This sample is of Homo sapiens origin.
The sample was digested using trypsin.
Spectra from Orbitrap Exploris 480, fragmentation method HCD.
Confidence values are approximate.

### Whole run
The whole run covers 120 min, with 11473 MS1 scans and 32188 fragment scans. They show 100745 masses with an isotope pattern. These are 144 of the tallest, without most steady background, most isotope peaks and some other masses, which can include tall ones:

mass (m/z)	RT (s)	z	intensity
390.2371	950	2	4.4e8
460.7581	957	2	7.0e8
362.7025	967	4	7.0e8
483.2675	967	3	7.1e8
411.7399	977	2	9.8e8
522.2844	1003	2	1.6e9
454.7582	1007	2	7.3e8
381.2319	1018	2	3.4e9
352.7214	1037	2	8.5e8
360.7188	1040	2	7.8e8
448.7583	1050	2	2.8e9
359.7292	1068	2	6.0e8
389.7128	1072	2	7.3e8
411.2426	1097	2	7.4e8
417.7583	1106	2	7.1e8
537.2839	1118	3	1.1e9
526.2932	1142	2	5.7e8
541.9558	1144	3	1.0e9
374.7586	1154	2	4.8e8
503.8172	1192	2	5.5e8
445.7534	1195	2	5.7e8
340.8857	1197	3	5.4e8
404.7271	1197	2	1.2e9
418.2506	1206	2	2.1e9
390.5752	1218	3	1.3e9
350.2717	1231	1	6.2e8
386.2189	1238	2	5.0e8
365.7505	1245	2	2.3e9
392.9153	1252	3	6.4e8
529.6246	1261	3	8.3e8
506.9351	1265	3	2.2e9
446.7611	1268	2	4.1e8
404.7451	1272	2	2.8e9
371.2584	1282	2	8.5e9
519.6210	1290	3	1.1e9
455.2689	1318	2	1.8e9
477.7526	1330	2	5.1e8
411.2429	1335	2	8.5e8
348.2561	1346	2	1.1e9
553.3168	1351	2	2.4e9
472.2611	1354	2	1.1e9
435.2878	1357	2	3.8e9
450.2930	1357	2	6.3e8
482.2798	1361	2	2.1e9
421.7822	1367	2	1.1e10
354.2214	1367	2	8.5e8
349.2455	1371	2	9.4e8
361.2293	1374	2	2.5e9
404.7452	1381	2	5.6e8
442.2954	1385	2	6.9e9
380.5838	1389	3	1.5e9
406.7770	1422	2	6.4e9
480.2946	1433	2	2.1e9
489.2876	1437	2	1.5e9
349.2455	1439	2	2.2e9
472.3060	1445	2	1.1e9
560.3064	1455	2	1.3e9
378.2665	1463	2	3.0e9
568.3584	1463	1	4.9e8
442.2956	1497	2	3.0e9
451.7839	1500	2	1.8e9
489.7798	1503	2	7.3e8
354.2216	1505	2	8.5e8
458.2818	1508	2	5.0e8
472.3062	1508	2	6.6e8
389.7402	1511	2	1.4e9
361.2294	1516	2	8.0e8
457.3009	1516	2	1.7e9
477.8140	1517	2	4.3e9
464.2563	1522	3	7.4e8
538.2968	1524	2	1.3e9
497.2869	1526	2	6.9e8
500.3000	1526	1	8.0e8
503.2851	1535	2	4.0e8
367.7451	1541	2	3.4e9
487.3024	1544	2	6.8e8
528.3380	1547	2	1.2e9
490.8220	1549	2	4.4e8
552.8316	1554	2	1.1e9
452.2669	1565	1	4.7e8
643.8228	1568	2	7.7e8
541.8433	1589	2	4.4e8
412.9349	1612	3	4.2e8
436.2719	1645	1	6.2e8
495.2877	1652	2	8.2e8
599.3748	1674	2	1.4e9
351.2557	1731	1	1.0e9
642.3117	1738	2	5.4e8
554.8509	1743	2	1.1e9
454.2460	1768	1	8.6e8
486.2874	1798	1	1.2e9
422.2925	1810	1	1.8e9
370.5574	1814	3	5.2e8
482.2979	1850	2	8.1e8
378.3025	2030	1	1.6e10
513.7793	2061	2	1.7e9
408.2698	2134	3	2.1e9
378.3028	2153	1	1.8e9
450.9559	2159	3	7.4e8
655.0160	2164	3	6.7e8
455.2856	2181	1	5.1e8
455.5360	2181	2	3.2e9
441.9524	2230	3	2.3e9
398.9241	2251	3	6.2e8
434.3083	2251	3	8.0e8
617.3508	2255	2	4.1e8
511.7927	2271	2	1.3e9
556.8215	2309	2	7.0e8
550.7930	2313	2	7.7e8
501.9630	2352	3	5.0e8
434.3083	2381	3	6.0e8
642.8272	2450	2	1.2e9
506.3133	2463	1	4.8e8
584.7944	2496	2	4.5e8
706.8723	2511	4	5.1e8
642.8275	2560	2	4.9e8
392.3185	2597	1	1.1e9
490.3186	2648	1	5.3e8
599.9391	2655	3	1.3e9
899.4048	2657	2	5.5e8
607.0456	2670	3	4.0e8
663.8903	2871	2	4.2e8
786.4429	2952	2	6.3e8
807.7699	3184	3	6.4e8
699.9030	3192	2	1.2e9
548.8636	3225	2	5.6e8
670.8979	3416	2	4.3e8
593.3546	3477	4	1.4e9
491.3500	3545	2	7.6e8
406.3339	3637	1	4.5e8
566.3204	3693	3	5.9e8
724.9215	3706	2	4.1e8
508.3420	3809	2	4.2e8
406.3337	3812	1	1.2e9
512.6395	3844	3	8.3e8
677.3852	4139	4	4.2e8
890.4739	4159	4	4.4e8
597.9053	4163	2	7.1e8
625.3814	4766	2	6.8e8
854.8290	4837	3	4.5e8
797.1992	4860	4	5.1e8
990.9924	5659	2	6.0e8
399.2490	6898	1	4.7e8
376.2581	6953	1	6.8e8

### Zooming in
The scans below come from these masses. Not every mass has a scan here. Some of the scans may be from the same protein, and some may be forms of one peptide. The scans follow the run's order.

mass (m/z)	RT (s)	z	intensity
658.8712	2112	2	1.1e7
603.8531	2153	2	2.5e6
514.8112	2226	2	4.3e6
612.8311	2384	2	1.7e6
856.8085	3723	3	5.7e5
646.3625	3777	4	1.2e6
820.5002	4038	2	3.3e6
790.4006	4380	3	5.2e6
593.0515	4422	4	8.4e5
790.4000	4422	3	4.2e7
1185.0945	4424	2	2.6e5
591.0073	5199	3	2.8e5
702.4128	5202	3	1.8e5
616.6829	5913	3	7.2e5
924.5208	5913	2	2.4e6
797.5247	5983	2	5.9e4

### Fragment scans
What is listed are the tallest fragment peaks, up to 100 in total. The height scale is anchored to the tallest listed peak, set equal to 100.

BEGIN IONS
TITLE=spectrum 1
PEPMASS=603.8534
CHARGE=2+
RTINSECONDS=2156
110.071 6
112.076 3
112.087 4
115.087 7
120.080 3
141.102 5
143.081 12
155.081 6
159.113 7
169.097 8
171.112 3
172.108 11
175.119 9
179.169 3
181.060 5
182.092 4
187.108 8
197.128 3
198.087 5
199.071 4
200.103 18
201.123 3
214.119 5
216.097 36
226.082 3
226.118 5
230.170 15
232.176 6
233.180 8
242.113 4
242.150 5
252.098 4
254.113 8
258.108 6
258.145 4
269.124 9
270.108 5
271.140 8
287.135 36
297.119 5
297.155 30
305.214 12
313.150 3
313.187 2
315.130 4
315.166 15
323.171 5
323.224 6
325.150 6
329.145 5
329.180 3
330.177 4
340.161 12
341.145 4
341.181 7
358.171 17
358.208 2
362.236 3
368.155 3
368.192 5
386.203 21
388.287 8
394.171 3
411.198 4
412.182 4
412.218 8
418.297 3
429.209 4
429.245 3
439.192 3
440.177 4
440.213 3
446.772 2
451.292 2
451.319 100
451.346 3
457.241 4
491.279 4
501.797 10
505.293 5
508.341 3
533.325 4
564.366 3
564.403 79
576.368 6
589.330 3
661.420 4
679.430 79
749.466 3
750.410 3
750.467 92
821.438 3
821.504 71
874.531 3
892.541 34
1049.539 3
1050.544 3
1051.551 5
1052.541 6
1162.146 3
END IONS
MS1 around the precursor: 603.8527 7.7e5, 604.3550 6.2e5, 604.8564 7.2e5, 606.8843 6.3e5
Fragment assignments: 451.319 y1 +K(tmtpro); 564.403 y2 +L; 679.430 y3 +D; 750.467 y4 +A; 821.504 y5 +A; 892.541 y6 +A; 446.772 y6^2+; 187.108 b2 +VS; 315.166 b3 +Q; 386.203 b4 +A; 457.241 b5 +A; 661.420 y3-18; 874.531 y6-18; 501.797 y7-18^2+; 169.097 b2-18; 297.155 b3-18; 368.192 b4-18; 440.213 b5-17; 159.113 a2; 358.208 a4; 429.245 a5; 115.087 AA-28 internal; 143.081 AA internal; 172.108 QA-28 internal; 198.087 SQ-18 internal; 200.103 QA internal; 214.119 AAA internal; 216.097 SQ internal; 258.108 AAD internal; 269.124 SQA-18 internal; 271.140 QAA internal; 287.135 SQA internal; 329.145 AAAD internal; 358.171 SQAA internal; 305.214 intact tag
Best hit: VSQAAADLK(tmtpro) [firm]
From: Guanine nucleotide-binding protein G(I)/G(S)/G(O) subunit gamma-5 (GNG5, P63218) (or a close relative)

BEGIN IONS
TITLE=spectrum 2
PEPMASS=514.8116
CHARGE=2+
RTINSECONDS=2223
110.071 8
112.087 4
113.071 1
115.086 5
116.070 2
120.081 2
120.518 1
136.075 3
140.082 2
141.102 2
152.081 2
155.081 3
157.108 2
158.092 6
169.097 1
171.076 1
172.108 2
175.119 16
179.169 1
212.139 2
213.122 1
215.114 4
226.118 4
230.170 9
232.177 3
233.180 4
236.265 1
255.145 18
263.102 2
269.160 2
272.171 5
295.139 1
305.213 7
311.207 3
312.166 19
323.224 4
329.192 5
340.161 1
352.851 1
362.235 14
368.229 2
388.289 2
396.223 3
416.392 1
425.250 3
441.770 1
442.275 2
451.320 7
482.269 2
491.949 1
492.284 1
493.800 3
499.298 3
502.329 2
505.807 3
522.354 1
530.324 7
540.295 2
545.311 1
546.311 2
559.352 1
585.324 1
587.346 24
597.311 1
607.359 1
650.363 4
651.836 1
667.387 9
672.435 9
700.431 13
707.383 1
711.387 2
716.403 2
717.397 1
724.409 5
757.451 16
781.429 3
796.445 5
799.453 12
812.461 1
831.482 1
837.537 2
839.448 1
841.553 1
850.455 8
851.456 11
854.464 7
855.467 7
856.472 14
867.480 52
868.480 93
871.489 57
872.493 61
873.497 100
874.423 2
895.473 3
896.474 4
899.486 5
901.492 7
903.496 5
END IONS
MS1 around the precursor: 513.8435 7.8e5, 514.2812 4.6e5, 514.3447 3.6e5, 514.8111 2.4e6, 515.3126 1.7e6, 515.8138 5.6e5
Fragment assignments: 175.119 y1 +R; 272.171 y2 +P; 329.192 y3 +G; 442.275 y4 +L; 499.298 y5 +G; 667.387 y7 +PA; 362.235 b1 +(tmtpro)-G; 530.324 b3 +PA; 587.346 b4 +G; 700.431 b5 +L; 757.451 b6 +G; 157.108 y1-18; 158.092 y1-17; 255.145 y2-17; 312.166 y3-17; 425.250 y4-17; 482.269 y5-17; 650.363 y7-17; 502.329 a3; 559.352 a4; 672.435 a5; 505.807 parent-18^2+; 226.118 PAG internal; 396.223 PAGLG internal; 112.087 immonium R-17; 305.213 intact tag
Best hit: (tmtpro)-GPAGLGPR [firm]
From: Eukaryotic translation initiation factor 4 gamma 1 (EIF4G1, Q04637)

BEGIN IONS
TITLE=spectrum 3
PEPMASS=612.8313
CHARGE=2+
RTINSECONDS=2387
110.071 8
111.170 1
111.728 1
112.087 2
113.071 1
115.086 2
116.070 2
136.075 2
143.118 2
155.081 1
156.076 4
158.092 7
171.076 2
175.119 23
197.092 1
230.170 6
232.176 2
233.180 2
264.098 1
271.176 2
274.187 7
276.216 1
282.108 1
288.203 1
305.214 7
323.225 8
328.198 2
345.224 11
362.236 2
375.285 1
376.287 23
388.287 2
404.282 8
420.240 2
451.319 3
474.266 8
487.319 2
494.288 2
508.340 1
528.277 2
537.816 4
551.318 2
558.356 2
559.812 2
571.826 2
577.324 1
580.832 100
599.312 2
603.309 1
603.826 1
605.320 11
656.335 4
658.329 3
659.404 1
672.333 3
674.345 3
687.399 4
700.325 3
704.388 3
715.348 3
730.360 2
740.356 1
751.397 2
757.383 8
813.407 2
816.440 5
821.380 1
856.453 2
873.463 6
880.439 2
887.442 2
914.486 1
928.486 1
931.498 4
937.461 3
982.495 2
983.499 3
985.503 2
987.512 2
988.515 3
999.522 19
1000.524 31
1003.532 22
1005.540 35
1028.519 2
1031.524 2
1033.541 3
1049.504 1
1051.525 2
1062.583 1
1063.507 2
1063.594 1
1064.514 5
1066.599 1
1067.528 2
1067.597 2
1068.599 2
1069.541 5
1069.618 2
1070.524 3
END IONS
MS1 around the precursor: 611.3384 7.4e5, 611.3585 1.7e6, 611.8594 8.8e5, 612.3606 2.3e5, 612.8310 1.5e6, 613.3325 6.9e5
Fragment assignments: 175.119 y1 +R; 288.203 y2 +L; 345.224 y3 +G; 474.266 y4 +E; 603.309 y5 +E; 674.345 y6 +A; 821.380 y7 +M(ox); 404.282 b1 +(tmtpro)-V; 551.318 b2 +M(ox); 751.397 b4 +AE; 880.439 b5 +E; 937.461 b6 +G; 158.092 y1-17; 271.176 y2-17; 328.198 y3-17; 656.335 y6-18; 757.383 y7-64; 487.319 b2-64; 558.356 b3-64; 687.399 b4-64; 816.440 b5-64; 873.463 b6-64; 376.287 a1; 580.832 parent-64^2+; 603.826 parent-18^2+; 112.087 immonium R-17; 305.214 intact tag
Best hit: (tmtpro)-VM(ox)AEEGLR [firm]
From: Phosphatidylserine lipase ABHD16A (ABHD16A, O95870)

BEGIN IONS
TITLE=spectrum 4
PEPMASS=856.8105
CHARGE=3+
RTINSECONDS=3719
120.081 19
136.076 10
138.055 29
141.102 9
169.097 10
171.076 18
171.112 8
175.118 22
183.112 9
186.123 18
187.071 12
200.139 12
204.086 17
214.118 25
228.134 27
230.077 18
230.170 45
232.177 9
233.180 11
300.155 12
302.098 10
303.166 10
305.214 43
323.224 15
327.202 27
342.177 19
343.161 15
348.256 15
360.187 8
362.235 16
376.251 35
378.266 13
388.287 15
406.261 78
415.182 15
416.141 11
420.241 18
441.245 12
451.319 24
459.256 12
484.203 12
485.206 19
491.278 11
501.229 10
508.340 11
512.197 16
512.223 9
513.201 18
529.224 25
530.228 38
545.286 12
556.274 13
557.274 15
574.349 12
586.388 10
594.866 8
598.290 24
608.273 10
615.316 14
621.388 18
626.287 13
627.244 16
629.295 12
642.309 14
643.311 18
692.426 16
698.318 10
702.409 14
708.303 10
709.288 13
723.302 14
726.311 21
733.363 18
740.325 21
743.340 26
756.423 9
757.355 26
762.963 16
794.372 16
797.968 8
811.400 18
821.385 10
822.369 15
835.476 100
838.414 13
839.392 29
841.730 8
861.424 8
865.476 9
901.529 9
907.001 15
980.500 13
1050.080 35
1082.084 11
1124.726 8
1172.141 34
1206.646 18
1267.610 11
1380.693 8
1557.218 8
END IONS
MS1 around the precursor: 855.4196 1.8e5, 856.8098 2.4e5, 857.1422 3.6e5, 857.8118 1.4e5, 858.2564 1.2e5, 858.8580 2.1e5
Fragment assignments: 451.319 y1 +K(tmtpro); 756.423 y4 +ASM(ox); 594.866 y5^2+ +K(tmtpro); 1082.084 y14^2+; 406.261 b1 +(tmtpro)-T; 574.349 b3 +PA; 702.409 b4 +Q; 865.476 b5 +Y; 980.500 b6 +D; 1267.610 b9 +ASE; 1380.693 b10 +L; 907.001 b11^2+ +K(tmtpro); 621.388 y3-64; 692.426 y4-64; 1124.726 y5-64; 1050.080 y14-64^2+; 378.266 a1; 835.476 parent-64^3+; 136.076 immonium Y; 305.214 intact tag
Best hit: (tmtpro)-TPAQYDASELK(tmtpro)ASM(ox)K(tmtpro) [good]
From: Annexin A2 (ANXA2, P07355) (or a close relative)

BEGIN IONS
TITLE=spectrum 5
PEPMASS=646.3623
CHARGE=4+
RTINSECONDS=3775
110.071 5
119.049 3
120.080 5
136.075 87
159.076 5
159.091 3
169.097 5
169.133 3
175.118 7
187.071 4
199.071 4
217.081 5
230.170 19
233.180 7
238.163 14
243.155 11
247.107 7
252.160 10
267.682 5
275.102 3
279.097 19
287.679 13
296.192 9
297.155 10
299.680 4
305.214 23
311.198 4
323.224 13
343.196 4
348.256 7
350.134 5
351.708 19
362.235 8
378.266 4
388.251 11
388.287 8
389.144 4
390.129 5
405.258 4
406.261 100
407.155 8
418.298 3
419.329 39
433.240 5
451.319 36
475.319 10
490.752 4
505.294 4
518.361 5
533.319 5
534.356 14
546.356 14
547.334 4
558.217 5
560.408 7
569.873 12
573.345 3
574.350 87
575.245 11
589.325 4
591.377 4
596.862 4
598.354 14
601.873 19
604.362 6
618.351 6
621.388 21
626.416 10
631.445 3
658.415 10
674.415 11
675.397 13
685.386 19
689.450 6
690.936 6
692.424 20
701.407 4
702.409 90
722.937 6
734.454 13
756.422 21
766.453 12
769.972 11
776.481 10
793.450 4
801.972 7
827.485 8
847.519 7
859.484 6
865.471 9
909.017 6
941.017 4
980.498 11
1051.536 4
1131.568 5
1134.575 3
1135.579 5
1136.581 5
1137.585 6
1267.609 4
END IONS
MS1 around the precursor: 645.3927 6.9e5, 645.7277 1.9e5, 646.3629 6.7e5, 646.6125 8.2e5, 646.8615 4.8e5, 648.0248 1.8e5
Fragment assignments: none made
Best hit: not identified

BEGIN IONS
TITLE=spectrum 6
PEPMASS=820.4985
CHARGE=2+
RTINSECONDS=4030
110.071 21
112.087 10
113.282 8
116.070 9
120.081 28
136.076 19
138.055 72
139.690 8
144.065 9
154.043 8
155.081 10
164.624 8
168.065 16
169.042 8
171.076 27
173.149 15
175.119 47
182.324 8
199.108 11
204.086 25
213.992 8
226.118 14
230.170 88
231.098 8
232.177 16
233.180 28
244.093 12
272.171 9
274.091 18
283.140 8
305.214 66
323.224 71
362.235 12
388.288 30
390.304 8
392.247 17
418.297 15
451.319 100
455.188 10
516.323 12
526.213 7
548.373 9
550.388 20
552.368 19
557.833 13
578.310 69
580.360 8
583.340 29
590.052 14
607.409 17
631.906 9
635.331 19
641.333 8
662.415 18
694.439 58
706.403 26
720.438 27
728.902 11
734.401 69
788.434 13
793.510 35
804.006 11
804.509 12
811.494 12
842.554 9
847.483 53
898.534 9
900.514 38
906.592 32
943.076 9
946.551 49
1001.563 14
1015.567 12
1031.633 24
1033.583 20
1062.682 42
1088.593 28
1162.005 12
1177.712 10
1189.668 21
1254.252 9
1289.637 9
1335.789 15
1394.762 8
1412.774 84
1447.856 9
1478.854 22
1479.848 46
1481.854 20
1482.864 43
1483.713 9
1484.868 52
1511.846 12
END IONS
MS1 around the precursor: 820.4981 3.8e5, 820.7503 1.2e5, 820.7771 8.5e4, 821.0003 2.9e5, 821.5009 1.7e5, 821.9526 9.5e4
Fragment assignments: 451.319 y1 +K(tmtpro); 550.388 y2 +V; 607.409 y3 +G; 694.439 y4 +S; 793.510 y5 +V; 906.592 y6 +I; 1062.682 y8 +GV; 1177.712 y9 +D; 392.247 b1 +(tmtpro)-S; 578.310 b3 +AD; 635.331 b4 +G; 734.401 b5 +V; 847.483 b6 +I; 946.551 b7 +V; 1033.583 b8 +S; 1189.668 b10 +GV; 1015.567 b8-18; 706.403 a5; 811.494 parent-18^2+; 244.093 ADG internal; 305.214 intact tag
Best hit: (tmtpro)-SADGVIVSGVK(tmtpro) [firm]
From: Sorting nexin-6 (SNX6, Q9UNH7)

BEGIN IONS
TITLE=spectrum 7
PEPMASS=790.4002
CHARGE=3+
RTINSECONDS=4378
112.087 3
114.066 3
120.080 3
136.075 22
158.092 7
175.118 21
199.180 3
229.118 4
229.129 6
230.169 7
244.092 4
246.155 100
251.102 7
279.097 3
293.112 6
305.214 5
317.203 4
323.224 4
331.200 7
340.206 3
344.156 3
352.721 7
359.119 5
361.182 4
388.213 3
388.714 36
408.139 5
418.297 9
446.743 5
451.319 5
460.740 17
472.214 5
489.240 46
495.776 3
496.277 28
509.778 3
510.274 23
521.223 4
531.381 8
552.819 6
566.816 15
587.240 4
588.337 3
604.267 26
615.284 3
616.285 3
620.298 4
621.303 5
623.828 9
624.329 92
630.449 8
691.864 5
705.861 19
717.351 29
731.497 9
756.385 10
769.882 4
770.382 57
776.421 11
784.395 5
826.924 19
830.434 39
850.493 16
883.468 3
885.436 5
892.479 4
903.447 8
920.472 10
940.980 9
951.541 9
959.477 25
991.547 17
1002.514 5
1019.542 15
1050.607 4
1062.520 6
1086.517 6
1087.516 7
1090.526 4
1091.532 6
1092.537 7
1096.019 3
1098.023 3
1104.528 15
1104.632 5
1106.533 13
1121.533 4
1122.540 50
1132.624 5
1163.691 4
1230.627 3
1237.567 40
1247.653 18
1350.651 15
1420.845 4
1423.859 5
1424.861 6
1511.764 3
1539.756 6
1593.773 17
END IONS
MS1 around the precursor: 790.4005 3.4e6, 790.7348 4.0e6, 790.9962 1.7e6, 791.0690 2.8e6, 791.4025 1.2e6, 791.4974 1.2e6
Fragment assignments: 175.118 y1 +R; 246.155 y2 +A; 361.182 y3 +D; 489.240 y4 +Q; 604.267 y5 +D; 717.351 y6 +I; 830.434 y7 +L; 959.477 y8 +E; 1122.540 y9 +Y; 1237.567 y10 +D; 1350.651 y11 +I; 1593.773 y14 +GSV; 331.200 b3^2+ +(tmtpro)-RAE; 776.421 b4 +D; 388.714 b4^2+; 920.472 b6 +GS; 460.740 b6^2+; 1019.542 b7 +V; 510.274 b7^2+; 1132.624 b8 +I; 566.816 b8^2+; 1247.653 b9 +D; 624.329 b9^2+; 705.861 b10^2+ +Y; 1539.756 b11 +E; 770.382 b11^2+; 826.924 b12^2+ +L; 883.468 b13^2+ +I; 940.980 b14^2+ +D; 1062.520 b16^2+ +QD; 158.092 y1-17; 229.129 y2-17; 344.156 y3-17; 472.214 y4-17; 587.240 y5-17; 1104.528 y9-18; 903.447 b6-17; 1002.514 b7-17; 1230.627 b9-17; 892.479 a6; 991.547 a7; 1104.632 a8; 1511.764 a11; 784.395 parent-18^3+; 229.118 ID internal; 244.092 DQ internal; 251.102 DY-28 internal; 279.097 DY internal; 293.112 YE internal; 359.119 DQD internal; 408.139 DYE internal; 521.223 IDYE internal; 112.087 immonium R-17; 136.075 immonium Y; 305.214 intact tag
Best hit: (tmtpro)-RAEDGSVIDYELIDQDAR [firm]
From: Annexin A2 (ANXA2, P07355)
Likely interfering peptide: (tmtpro)-LLVTPTSGGK(tmtpro)/2 at m/z 791.00, with 451.319 y1; 531.381 b2; 630.449 b3; 731.497 b4; 850.493 y6; 951.541 y7; 1050.607 y8; 1163.691 y9

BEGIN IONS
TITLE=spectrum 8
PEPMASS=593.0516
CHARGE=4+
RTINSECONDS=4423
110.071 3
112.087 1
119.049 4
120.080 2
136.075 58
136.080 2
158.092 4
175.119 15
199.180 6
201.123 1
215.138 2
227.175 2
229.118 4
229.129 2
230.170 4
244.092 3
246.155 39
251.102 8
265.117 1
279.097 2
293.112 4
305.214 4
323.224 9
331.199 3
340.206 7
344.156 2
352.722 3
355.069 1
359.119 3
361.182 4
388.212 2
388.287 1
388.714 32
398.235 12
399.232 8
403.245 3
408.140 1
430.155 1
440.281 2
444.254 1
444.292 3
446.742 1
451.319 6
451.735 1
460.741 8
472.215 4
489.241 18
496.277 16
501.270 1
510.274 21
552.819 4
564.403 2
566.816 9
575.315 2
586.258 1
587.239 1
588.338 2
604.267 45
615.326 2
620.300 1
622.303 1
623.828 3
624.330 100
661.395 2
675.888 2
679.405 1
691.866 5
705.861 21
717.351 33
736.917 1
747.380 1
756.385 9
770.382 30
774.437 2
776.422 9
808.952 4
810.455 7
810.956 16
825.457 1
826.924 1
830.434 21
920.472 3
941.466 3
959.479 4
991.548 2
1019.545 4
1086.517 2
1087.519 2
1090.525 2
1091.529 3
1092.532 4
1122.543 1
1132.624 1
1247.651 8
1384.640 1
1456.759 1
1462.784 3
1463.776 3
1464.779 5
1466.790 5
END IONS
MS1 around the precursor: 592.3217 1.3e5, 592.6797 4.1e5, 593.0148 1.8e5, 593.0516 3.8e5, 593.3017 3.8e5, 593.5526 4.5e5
Same neutral mass as scan 7, at another charge. The peaks in common include that scan's y2, y3, y4, y5, y6, y7, y8 and y9.
Fragment assignments: 175.119 y1 +R; 246.155 y2 +A; 361.182 y3 +D; 489.241 y4 +Q; 604.267 y5 +D; 717.351 y6 +I; 830.434 y7 +L; 959.479 y8 +E; 1122.543 y9 +Y; 661.395 b3 +(tmtpro)-RAE; 331.199 b3^2+; 776.422 b4 +D; 388.714 b4^2+; 920.472 b6 +GS; 460.741 b6^2+; 1019.545 b7 +V; 510.274 b7^2+; 1132.624 b8 +I; 566.816 b8^2+; 1247.651 b9 +D; 624.330 b9^2+; 705.861 b10^2+ +Y; 770.382 b11^2+ +E; 826.924 b12^2+ +L; 158.092 y1-17; 229.129 y2-17; 344.156 y3-17; 472.215 y4-17; 586.258 y5-18; 587.239 y5-17; 941.466 y8-18; 451.735 b6-18^2+; 501.270 b7-18^2+; 615.326 b9-18^2+; 991.548 a7; 199.180 LI-28 internal; 201.123 ID-28 internal; 227.175 LI internal; 229.118 ID internal; 244.092 DQ internal; 251.102 DY-28 internal; 265.117 YE-28 internal; 279.097 DY internal; 293.112 YE internal; 359.119 DQD internal; 408.140 DYE internal; 430.155 DQDA internal; 112.087 immonium R-17; 136.075 immonium Y; 305.214 intact tag
Best hit: (tmtpro)-RAEDGSVIDYELIDQDAR [firm]
From: Annexin A2 (ANXA2, P07355)

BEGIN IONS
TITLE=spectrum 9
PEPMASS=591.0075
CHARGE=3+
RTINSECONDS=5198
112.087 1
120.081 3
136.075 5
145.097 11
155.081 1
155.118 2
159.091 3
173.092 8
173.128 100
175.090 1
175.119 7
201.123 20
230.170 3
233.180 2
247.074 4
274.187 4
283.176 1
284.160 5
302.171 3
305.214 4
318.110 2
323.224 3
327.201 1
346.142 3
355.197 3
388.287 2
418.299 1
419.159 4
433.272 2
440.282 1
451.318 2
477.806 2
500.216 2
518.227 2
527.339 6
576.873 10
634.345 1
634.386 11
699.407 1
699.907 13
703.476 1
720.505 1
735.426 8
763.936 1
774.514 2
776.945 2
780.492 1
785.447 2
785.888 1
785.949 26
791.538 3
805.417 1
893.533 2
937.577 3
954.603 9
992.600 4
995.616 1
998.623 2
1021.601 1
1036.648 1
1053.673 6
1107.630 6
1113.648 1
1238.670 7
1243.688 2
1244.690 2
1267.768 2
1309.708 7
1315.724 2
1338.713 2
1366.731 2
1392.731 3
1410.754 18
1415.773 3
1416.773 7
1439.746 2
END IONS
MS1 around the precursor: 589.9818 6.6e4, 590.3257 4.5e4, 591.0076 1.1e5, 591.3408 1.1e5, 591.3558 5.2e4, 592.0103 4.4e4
Fragment assignments: 175.119 y1 +R; 720.505 y3 +LK(tmtpro); 791.538 y4 +A; 954.603 y5 +Y; 477.806 y5^2+; 1053.673 y6 +V; 527.339 y6^2+; 576.873 y7^2+ +V; 1267.768 y8 +D; 634.386 y8^2+; 699.907 y9^2+ +M; 735.426 y10^2+ +A; 785.949 y11^2+ +T; 201.123 b2 +TV; 302.171 b3 +T; 703.476 y3-17; 774.514 y4-17; 937.577 y5-17; 1036.648 y6-17; 776.945 y11-18^2+; 284.160 b3-18; 355.197 b4-18; 173.128 a2; 145.097 TA-28 internal; 155.081 TA-18 internal; 173.092 TA internal; 247.074 MD internal; 318.110 AMD internal; 346.142 MDV internal; 419.159 TAMD internal; 780.492 YALK(tmtpro) internal; 112.087 immonium R-17; 136.075 immonium Y; 305.214 intact tag
Best hit: TVTAMDVVYALK(tmtpro)R [firm]
From: Histone H4 (H4C1, P62805)

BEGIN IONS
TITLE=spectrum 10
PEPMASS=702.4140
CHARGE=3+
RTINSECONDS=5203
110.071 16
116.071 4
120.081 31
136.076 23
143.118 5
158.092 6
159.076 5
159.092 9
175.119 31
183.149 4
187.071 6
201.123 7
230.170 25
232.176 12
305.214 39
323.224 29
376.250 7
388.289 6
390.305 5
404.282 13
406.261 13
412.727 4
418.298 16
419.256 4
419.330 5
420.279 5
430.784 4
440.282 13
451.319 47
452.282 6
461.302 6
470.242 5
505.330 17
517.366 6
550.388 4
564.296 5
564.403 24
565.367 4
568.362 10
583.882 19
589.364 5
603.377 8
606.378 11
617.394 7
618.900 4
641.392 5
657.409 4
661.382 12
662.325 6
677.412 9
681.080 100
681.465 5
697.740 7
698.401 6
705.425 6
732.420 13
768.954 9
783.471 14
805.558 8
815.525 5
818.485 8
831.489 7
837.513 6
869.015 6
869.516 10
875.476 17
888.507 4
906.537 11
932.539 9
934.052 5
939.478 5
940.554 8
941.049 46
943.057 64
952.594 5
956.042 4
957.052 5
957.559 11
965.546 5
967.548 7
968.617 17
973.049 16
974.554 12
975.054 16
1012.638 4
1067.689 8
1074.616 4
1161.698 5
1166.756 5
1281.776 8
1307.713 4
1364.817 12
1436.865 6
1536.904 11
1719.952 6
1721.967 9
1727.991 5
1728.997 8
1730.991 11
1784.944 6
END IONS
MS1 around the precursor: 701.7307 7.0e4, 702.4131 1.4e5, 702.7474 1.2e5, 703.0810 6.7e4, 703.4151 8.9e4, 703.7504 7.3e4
Fragment assignments: none made
Best hit: unidentified

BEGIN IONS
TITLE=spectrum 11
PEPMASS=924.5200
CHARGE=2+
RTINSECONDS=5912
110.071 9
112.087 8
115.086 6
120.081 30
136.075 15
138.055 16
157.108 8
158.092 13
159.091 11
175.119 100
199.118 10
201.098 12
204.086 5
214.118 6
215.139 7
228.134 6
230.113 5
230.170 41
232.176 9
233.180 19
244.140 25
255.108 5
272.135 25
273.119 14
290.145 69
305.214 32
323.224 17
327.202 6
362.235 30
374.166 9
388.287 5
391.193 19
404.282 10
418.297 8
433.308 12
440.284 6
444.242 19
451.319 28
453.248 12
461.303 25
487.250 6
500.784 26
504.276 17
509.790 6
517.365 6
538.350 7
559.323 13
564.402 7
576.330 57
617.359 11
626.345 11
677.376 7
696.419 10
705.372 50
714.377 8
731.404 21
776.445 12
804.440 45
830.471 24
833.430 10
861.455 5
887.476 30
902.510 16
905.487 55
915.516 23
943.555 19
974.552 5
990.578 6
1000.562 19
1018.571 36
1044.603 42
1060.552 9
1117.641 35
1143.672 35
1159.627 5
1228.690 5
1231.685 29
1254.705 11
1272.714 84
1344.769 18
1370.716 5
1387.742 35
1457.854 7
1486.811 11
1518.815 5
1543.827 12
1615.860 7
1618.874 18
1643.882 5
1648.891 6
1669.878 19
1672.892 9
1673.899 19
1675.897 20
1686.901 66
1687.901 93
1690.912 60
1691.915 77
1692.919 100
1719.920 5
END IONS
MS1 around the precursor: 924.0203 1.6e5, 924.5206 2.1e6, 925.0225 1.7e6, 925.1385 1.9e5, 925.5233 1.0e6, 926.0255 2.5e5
Fragment assignments: 175.119 y1 +R; 290.145 y2 +N(deam); 391.193 y3 +T; 504.276 y4 +L; 617.359 y5 +I; 731.404 y6 +N; 830.471 y7 +V; 943.555 y8 +I; 1044.603 y9 +T; 1143.672 y10 +V; 1272.714 y11 +E; 1387.742 y12 +D; 1486.811 y13 +V; 362.235 b1 +(tmtpro)-G; 461.303 b2 +V; 576.330 b3 +D; 705.372 b4 +E; 804.440 b5 +V; 905.487 b6 +T; 1018.571 b7 +I; 1117.641 b8 +V; 1231.685 b9 +N; 1344.769 b10 +I; 1457.854 b11 +L; 157.108 y1-18; 158.092 y1-17; 272.135 y2-18; 273.119 y2-17; 374.166 y3-17; 487.250 y4-17; 714.377 y6-17; 1254.705 y11-18; 1370.716 y12-17; 887.476 b6-18; 1000.562 b7-18; 433.308 a2; 677.376 a4; 776.445 a5; 990.578 a7; 915.516 parent-18^2+; 214.118 VN internal; 215.139 TI internal; 228.134 NI internal; 327.202 IVN internal; 440.284 IVNI internal; 112.087 immonium R-17; 305.214 intact tag
Best hit: (tmtpro)-GVDEVTIVNILTN(deam)R [firm]
From: Annexin A2 (ANXA2, P07355)

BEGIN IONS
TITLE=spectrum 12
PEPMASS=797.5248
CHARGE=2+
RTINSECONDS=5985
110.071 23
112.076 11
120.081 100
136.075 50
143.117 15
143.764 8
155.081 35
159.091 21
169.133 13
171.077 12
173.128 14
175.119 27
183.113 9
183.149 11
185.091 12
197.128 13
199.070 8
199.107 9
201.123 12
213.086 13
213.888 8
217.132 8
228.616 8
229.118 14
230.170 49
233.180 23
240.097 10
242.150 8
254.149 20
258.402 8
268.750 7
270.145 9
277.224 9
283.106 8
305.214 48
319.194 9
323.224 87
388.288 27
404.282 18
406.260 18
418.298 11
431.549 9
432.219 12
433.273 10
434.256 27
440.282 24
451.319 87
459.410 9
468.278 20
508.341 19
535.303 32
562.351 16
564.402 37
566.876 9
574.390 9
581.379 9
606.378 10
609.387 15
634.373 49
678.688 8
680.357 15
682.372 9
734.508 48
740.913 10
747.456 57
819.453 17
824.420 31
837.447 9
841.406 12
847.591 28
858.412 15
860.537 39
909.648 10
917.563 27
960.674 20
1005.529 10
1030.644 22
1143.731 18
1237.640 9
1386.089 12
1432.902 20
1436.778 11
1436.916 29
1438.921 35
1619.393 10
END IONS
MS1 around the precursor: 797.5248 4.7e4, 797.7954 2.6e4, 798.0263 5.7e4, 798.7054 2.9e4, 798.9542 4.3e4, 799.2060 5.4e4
Fragment assignments: 451.319 y1 +K(tmtpro); 564.402 y2 +L; 734.508 y4 +GL; 847.591 y5 +L; 960.674 y6 +I; 434.256 b1 +(tmtpro)-E; 535.303 b2 +T; 634.373 b3 +V; 747.456 b4 +I; 860.537 b5 +L; 917.563 b6 +G; 1030.644 b7 +L; 1143.731 b8 +L; 406.260 a1; 606.378 a3; 305.214 intact tag
Best hit: (tmtpro)-ETVILGLLK(tmtpro) [firm]
From: Annexin A2 (ANXA2, P07355) (or a close relative)

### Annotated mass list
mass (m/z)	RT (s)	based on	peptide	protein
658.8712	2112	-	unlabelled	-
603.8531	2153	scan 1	VSQAAADLK(tmtpro)	GNG5 (or a close relative)
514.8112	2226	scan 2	(tmtpro)-GPAGLGPR	EIF4G1
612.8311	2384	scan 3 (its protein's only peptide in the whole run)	(tmtpro)-VM(ox)AEEGLR	ABHD16A (rests on one peptide)
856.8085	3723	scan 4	(tmtpro)-TPAQYDASELK(tmtpro)ASM(ox)K(tmtpro)	ANXA2 (or a close relative)
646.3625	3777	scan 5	unlabelled	-
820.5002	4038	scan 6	(tmtpro)-SADGVIVSGVK(tmtpro)	SNX6
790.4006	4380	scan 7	(tmtpro)-RAEDGSVIDYELIDQDAR	ANXA2
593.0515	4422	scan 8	(tmtpro)-RAEDGSVIDYELIDQDAR	ANXA2
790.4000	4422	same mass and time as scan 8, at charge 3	(tmtpro)-RAEDGSVIDYELIDQDAR	ANXA2
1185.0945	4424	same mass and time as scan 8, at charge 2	(tmtpro)-RAEDGSVIDYELIDQDAR	ANXA2
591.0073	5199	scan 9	TVTAMDVVYALK(tmtpro)R	H4C1
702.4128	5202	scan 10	unlabelled	-
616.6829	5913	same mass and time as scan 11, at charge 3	(tmtpro)-GVDEVTIVNILTN(deam)R	ANXA2
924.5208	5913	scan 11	(tmtpro)-GVDEVTIVNILTN(deam)R	ANXA2
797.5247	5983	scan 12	(tmtpro)-ETVILGLLK(tmtpro)	ANXA2 (or a close relative)

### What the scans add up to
- Scans 4, 7, 8, 11 and 12: 4 peptides of Annexin A2 (ANXA2, P07355). These scans cover residues 50-63, 96-119 and 179-196 of its 339 residues. 2 of the peptides could also come from a close relative.